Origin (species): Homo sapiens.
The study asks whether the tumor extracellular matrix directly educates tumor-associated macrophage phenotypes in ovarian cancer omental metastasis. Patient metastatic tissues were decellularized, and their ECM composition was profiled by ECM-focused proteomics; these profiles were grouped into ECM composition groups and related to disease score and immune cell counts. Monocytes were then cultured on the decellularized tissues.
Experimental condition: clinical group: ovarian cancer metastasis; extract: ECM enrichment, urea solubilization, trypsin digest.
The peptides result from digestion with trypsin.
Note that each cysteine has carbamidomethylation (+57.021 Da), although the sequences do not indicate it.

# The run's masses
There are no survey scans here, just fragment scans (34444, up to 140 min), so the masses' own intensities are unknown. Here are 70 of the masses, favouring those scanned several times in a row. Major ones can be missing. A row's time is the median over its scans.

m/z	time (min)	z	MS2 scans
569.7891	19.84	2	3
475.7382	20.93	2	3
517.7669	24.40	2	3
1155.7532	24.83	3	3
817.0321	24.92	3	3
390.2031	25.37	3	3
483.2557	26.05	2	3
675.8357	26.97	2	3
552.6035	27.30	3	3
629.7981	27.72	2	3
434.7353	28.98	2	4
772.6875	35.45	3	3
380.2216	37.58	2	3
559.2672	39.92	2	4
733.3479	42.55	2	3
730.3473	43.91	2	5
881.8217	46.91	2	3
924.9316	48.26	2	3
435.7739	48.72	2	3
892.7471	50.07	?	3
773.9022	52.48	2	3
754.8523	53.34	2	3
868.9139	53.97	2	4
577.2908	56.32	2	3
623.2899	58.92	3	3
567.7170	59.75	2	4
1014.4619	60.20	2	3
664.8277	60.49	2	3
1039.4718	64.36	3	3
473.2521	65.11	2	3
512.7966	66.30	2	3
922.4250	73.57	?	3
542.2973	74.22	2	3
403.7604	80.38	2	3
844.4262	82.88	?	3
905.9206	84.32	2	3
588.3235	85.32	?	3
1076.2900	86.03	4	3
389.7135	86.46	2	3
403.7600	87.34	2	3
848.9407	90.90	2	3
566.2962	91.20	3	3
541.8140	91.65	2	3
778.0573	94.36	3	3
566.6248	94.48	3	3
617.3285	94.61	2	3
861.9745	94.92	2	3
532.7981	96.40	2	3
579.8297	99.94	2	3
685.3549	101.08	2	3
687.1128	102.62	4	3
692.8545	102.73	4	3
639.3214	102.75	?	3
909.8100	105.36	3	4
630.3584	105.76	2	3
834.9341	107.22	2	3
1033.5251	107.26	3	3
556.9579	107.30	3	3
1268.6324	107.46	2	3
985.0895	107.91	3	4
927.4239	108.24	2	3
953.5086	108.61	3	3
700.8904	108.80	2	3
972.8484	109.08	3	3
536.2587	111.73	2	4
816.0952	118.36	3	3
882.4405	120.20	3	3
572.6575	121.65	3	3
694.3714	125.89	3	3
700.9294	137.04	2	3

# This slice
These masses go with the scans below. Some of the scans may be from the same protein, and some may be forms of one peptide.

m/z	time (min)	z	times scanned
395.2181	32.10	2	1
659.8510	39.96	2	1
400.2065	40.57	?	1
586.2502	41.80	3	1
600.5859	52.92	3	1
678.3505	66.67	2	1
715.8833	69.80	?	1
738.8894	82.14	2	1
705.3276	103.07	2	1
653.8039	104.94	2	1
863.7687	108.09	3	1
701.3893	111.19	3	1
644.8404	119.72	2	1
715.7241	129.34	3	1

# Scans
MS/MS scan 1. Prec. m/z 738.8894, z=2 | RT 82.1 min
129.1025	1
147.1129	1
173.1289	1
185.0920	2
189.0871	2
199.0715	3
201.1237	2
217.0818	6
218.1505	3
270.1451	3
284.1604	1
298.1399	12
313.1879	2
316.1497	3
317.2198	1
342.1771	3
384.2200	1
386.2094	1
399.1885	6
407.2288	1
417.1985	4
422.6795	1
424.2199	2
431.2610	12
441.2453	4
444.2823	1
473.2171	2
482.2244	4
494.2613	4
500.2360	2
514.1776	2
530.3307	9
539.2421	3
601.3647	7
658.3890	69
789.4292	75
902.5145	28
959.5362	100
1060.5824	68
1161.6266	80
Sequences that fit:
1) DTVTTGLMGAVNVAK | secure, 99%
Source protein: Perilipin-4 (PLIN4, Q96Q06)
Ion assignments: 129.1025 y1-H2O+ | 147.1129 y1+ | 189.0871 a2+ | 199.0715 b2-H2O+ | 201.1237 y2-NH3+ | 217.0818 b2+ | 218.1505 y2+ | 298.1399 b3-H2O+ | 313.1879 int VNV | 316.1497 b3+ | 317.2198 y3+ | 342.1771 int GAVN | 399.1885 b4-H2O+ | 417.1985 b4+ | 431.2610 y4+ | 500.2360 b5-H2O+ | 530.3307 y5+ | 601.3647 y6+ | 658.3890 y7+ | 789.4292 y8+ | 902.5145 y9+ | 959.5362 y10+ | 1060.5824 y11+ | 1161.6266 y12+

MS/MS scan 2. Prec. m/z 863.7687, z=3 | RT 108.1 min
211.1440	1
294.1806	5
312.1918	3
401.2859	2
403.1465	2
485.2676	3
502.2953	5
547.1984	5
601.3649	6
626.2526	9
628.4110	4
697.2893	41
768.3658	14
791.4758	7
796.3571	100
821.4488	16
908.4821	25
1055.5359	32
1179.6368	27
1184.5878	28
Sequences that fit:
1) (carb)-THTQDAVPLTLGQEFSGYVQQVK | uncertain, 40%
2) other | uncertain, 60%
Source protein: Fumarate hydratase, mitochondrial (FH, P07954), if the peptide is right
Ion assignments: 211.1440 int PL | 294.1806 int PLT-H2O | 312.1918 int PLT | 485.2676 y4-NH3+ | 502.2953 y4+ | 601.3649 y5+ | 626.2526 b5+ | 697.2893 b6+ | 768.3658 a7+ | 796.3571 b7+ | 821.4488 y7+ | 908.4821 y8+ | 1055.5359 y9+ | 1184.5878 y10+

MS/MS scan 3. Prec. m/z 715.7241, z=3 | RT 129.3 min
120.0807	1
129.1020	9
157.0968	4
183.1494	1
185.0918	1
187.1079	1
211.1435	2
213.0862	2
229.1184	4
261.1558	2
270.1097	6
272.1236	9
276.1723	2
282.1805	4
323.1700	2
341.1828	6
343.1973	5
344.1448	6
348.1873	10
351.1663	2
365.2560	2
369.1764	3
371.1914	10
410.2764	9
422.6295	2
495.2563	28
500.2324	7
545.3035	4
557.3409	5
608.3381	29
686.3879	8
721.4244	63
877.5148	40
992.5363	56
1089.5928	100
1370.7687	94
Sequences that fit:
1) (carb)-LDVEFKPLAPDGVLLFSGGK | probable, 85%
2) other | outside chance, 15%
Source protein: Basement membrane-specific heparan sulfate proteoglycan core protein (HSPG2, P98160)
Ion assignments: 120.0807 immonium F | 129.1020 a1+ | 157.0968 b1+ | 183.1494 int PL-CO | 185.0918 int PD-CO | 187.1079 y2-NH3+ | 211.1435 int PL | 213.0862 int PD | 229.1184 int VE | 261.1558 y3+ | 270.1097 int PDG | 272.1236 b2+ | 276.1723 int FK | 282.1805 int PLA | 343.1973 a3+ | 344.1448 int DVE | 348.1873 y4+ | 369.1764 int PDGV | 371.1914 b3+ | 410.2764 int KPLA | 495.2563 y5+ | 500.2324 b4+ | 545.3035 y11++ | 608.3381 y6+ | 721.4244 y7+ | 877.5148 y9+ | 992.5363 y10+ | 1089.5928 y11+ | 1370.7687 y14+

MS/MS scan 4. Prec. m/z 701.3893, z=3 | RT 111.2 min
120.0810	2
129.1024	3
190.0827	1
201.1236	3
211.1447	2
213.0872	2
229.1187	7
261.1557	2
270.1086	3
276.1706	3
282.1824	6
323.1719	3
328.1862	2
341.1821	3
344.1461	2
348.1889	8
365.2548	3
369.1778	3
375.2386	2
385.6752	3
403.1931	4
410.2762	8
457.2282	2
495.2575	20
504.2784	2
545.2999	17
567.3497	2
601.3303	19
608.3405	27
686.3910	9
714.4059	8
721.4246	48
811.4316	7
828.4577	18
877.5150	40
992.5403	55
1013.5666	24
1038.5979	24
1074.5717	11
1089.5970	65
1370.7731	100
Against scan 3, the neutral mass is about 43.00 Da lighter. The peaks in common include that scan's y5+, y6+, y7+, y9+, y10+, y11+, y11++ and y14+. Moved by the same mass: scan 3's b2+ to 229.1187, b3+ to 328.1862, b4+ to 457.2282.
Sequences that fit:
1) LDVEFKPLAPDGVLLFSGGK | secure, 99%
Source protein: Basement membrane-specific heparan sulfate proteoglycan core protein (HSPG2, P98160)
Ion assignments: 120.0810 immonium F | 129.1024 y1-H2O+ | 201.1236 a2+ | 211.1447 int PL | 213.0872 int PD | 229.1187 b2+ | 261.1557 y3+ | 270.1086 int PDG | 276.1706 int FK | 282.1824 int PLA | 328.1862 b3+ | 344.1461 int DVE | 348.1889 y4+ | 369.1778 int PDGV | 410.2762 int KPLA | 457.2282 b4+ | 495.2575 y5+ | 504.2784 int VEFK | 545.2999 y11++ | 608.3405 y6+ | 721.4246 y7+ | 811.4316 b7-H2O+ | 877.5150 y9+ | 992.5403 y10+ | 1013.5666 b9+ | 1089.5970 y11+ | 1370.7731 y14+

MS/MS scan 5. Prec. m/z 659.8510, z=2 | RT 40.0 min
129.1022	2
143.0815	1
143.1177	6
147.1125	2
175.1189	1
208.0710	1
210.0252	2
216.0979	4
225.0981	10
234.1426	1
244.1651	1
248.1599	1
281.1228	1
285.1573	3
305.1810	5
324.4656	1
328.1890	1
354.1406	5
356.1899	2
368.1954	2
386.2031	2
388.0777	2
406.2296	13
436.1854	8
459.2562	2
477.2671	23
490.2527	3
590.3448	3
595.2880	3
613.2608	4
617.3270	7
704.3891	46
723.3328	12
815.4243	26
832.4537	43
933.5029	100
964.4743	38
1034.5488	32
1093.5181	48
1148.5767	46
Sequences that fit:
1) GLNTTQNIATGTK | secure, 99%
Source protein: Perilipin-4 (PLIN4, Q96Q06)
Ion assignments: 129.1022 y1-H2O+ | 143.1177 a2+ | 147.1125 y1+ | 216.0979 int NT | 248.1599 y2+ | 285.1573 b3+ | 305.1810 y3+ | 356.1899 int QNI | 368.1954 b4-H2O+ | 386.2031 b4+ | 406.2296 y4+ | 459.2562 y5-H2O+ | 477.2671 y5+ | 590.3448 y6+ | 704.3891 y7+ | 815.4243 y8-NH3+ | 832.4537 y8+ | 933.5029 y9+ | 1034.5488 y10+ | 1148.5767 y11+

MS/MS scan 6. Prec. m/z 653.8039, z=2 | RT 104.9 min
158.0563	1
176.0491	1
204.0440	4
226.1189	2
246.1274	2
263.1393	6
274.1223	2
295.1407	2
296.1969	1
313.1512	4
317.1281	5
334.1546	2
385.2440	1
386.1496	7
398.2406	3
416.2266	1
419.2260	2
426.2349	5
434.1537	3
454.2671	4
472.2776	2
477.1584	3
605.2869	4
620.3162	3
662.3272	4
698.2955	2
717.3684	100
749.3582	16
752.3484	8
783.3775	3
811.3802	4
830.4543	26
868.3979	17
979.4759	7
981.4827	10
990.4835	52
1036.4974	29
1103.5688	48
Sequences that fit:
1) (carb)-CLCLPGFSGPR | probable, 90%
Source protein: Basement membrane-specific heparan sulfate proteoglycan core protein (HSPG2, P98160)
Ion assignments: 176.0491 a1+ | 204.0440 b1+ | 246.1274 int LC-CO | 274.1223 int LC | 317.1281 b2+ | 416.2266 y4+ | 477.1584 b3+ | 620.3162 y6+ | 717.3684 y7+ | 830.4543 y8+ | 990.4835 y9+ | 1103.5688 y10+

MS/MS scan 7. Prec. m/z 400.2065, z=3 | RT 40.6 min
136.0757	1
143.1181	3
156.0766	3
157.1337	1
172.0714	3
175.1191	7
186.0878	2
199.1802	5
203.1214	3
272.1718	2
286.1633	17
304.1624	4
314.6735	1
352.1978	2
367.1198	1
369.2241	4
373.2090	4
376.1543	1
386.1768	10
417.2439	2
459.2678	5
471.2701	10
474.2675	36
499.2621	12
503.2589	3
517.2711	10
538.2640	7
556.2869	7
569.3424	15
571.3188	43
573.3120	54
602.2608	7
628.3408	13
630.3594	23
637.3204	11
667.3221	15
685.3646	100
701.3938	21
Sequences that fit:
1) EISPGSGPGEIR | probable, 90%
Source protein: Band 4.1-like protein 2 (EPB41L2, O43491)
Ion assignments: 175.1191 y1+ | 286.1633 y5++ | 314.6735 y6++ | 417.2439 y3+ | 474.2675 y4+ | 571.3188 y5+ | 628.3408 y6+

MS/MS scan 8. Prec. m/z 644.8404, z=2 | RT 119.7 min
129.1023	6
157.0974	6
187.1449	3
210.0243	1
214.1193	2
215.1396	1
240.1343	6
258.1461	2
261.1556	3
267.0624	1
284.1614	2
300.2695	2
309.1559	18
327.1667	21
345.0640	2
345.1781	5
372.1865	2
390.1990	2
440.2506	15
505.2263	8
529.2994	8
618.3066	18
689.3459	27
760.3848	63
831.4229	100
Sequences that fit:
1) (carb)-LTSLAAALDENK | probable, 90%
Source protein: Mitochondrial proton/calcium exchanger protein (LETM1, O95202)
Ion assignments: 129.1023 a1+ | 157.0974 b1+ | 214.1193 int AAA | 240.1343 b2-H2O+ | 258.1461 b2+ | 261.1556 y2+ | 327.1667 b3-H2O+ | 345.1781 b3+ | 372.1865 y3-H2O+ | 390.1990 y3+ | 440.2506 b4-H2O+ | 505.2263 y4+ | 529.2994 b5+ | 618.3066 y5+ | 689.3459 y6+ | 760.3848 y7+ | 831.4229 y8+

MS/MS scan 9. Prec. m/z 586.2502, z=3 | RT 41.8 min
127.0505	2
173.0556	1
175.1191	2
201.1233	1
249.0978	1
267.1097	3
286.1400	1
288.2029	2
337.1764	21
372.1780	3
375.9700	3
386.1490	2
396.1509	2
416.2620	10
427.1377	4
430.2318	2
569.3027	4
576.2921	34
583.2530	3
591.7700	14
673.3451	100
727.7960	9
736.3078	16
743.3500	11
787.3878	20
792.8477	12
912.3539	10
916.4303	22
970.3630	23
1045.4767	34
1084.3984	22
Sequences that fit:
1) GDLCEHEENPCQLR | secure, 99%
Source protein: Basement membrane-specific heparan sulfate proteoglycan core protein (HSPG2, P98160)
Ion assignments: 173.0556 b2+ | 175.1191 y1+ | 249.0978 int EH-H2O | 267.1097 int EH | 286.1400 b3+ | 288.2029 y2+ | 337.1764 y5++ | 386.1490 int PCQ | 396.1509 int EHE | 416.2620 y3+ | 427.1377 int CEH | 576.2921 y4+ | 583.2530 y9-NH3++ | 591.7700 y9++ | 673.3451 y5+ | 727.7960 y11-NH3++ | 736.3078 y11++ | 787.3878 y6+ | 792.8477 y12++ | 916.4303 y7+ | 970.3630 b8+ | 1045.4767 y8+ | 1084.3984 b9+

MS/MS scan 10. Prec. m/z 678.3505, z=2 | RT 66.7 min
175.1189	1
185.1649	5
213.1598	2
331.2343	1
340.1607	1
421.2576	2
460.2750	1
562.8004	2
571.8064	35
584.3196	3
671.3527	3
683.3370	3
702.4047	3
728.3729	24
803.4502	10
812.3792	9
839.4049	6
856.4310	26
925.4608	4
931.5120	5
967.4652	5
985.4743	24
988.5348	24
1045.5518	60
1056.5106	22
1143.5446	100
Sequences that fit:
1) VLSAEQGSYFVR | secure, 99%
Source protein: Perilipin-4 (PLIN4, Q96Q06)
Ion assignments: 175.1189 y1+ | 185.1649 a2+ | 213.1598 b2+ | 421.2576 y3+ | 584.3196 y4+ | 671.3527 y5+ | 728.3729 y6+ | 839.4049 y7-NH3+ | 856.4310 y7+ | 967.4652 y8-H2O+ | 985.4743 y8+ | 1056.5106 y9+ | 1143.5446 y10+

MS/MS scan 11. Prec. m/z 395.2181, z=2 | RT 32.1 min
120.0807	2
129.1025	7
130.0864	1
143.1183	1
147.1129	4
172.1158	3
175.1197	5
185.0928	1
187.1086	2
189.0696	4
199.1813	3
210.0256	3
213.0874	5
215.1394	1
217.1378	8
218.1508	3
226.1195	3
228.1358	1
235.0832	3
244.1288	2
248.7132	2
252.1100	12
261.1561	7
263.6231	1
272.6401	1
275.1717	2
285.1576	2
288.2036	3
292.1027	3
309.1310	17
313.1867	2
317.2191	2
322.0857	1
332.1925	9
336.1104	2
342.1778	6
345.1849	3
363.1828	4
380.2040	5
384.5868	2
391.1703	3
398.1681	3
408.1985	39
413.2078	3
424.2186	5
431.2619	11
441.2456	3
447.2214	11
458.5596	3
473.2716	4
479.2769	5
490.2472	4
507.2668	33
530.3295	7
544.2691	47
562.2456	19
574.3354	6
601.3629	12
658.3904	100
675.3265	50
Relative to scan 1, the neutral mass is about 687.34 Da lighter. The peaks in common include that scan's y1+, y2+, y3+, y4+, y5+, y6+ and y7+.
Sequences that fit:
1) MGAVNVAK | secure, 99%
Source protein: Perilipin-4 (PLIN4, Q96Q06)
Ion assignments: 129.1025 y1-H2O+ | 130.0864 y1-NH3+ | 147.1129 y1+ | 189.0696 b2+ | 218.1508 y2+ | 228.1358 int GAV | 285.1576 int AVN | 313.1867 int VNV | 317.2191 y3+ | 342.1778 int GAVN | 431.2619 y4+ | 530.3295 y5+ | 601.3629 y6+ | 658.3904 y7+

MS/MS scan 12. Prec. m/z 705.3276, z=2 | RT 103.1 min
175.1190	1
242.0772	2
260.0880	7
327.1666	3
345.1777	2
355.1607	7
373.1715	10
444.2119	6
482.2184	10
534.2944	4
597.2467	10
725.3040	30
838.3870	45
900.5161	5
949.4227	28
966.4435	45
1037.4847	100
Sequences that fit:
1) (carb)-DTLAQLQDCFR | favoured, 80%
2) other | outside chance, 20%
Source protein: Perilipin-4 (PLIN4, Q96Q06), if the peptide is right
Ion assignments: 175.1190 y1+ | 242.0772 b2-H2O+ | 260.0880 b2+ | 345.1777 a3+ | 355.1607 b3-H2O+ | 373.1715 b3+ | 444.2119 b4+ | 482.2184 y3+ | 597.2467 y4+ | 725.3040 y5+ | 838.3870 y6+ | 949.4227 y7-NH3+ | 966.4435 y7+ | 1037.4847 y8+

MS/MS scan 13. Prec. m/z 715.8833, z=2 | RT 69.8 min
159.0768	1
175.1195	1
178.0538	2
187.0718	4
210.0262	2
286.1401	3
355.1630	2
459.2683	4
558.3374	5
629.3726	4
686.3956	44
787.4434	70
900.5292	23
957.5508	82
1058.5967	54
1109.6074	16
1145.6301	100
Sequences that fit:
1) DAVSTGLTGAVNVAR | secure, 99%
Source protein: Perilipin-4 (PLIN4, Q96Q06)
Ion assignments: 159.0768 a2+ | 175.1195 y1+ | 187.0718 b2+ | 286.1401 b3+ | 355.1630 b4-H2O+ | 459.2683 y4+ | 558.3374 y5+ | 629.3726 y6+ | 686.3956 y7+ | 787.4434 y8+ | 900.5292 y9+ | 957.5508 y10+ | 1058.5967 y11+ | 1145.6301 y12+

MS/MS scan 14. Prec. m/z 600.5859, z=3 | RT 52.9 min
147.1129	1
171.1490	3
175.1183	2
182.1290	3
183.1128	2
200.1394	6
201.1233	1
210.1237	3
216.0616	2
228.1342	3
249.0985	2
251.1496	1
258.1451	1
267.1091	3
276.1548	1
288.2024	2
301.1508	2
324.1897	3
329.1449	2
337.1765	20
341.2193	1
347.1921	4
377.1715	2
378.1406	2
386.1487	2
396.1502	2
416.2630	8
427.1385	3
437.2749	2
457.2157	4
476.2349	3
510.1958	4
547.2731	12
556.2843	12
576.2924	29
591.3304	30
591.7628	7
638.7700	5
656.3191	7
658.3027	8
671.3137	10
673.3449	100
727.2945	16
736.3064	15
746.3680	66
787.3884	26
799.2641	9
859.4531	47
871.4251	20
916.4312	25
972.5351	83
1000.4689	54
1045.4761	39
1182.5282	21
Against scan 9, this peptide measures about 43.01 Da heavier. Recurring here: scan 9's y4+, y5+, y5++, y6+, y7+, y8+, y9++ and y11++. Moved by the same mass: that scan's b2+ to 216.0616, b3+ to 329.1449.
Sequences that fit:
1) (carb)-GDLCEHEENPCQLR | probable, 85%
2) other | outside chance, 15%
Source protein: Basement membrane-specific heparan sulfate proteoglycan core protein (HSPG2, P98160)
Ion assignments: 175.1183 y1+ | 216.0616 b2+ | 249.0985 int EH-H2O | 267.1091 int EH | 288.2024 y2+ | 301.1508 a3+ | 329.1449 b3+ | 337.1765 y5++ | 378.1406 b6++ | 386.1487 int PCQ | 396.1502 int EHE | 416.2630 y3+ | 427.1385 int CEH | 510.1958 int HEEN | 576.2924 y4+ | 591.7628 y9++ | 656.3191 y5-NH3+ | 673.3449 y5+ | 727.2945 y11-H2O++ | 736.3064 y11++ | 787.3884 y6+ | 916.4312 y7+ | 1045.4761 y8+ | 1182.5282 y9+

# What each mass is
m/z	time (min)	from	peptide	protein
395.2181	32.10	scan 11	MGAVNVAK	PLIN4
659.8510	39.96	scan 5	GLNTTQNIATGTK	PLIN4
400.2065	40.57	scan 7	EISPGSGPGEIR	EPB41L2
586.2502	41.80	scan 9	GDLCEHEENPCQLR	HSPG2
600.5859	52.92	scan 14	(carb)-GDLCEHEENPCQLR	HSPG2
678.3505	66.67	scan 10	VLSAEQGSYFVR	PLIN4
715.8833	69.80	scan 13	DAVSTGLTGAVNVAR	PLIN4
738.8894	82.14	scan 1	DTVTTGLMGAVNVAK	PLIN4
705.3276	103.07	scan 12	(carb)-DTLAQLQDCFR (uncertain)	PLIN4, if the peptide is right
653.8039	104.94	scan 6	(carb)-CLCLPGFSGPR	HSPG2
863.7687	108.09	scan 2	(carb)-THTQDAVPLTLGQEFSGYVQQVK (only a guess)	FH, if the peptide is right
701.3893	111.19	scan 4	LDVEFKPLAPDGVLLFSGGK	HSPG2
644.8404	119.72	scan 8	(carb)-LTSLAAALDENK	LETM1
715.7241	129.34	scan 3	(carb)-LDVEFKPLAPDGVLLFSGGK	HSPG2

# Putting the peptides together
- Scans 1, 5, 10, 11 and 13: 5 peptides of Perilipin-4 (PLIN4, Q96Q06). These scans cover residues 236-250, 421-433, 698-712 and 1183-1194 of its 1371 residues. Scan 12 may belong here too.
- Scans 3, 4, 6, 9 and 14: 3 peptides of Basement membrane-specific heparan sulfate proteoglycan core protein (HSPG2, P98160). These scans cover residues 3953-3972, 4137-4150 and 4164-4174 of its 4391 residues.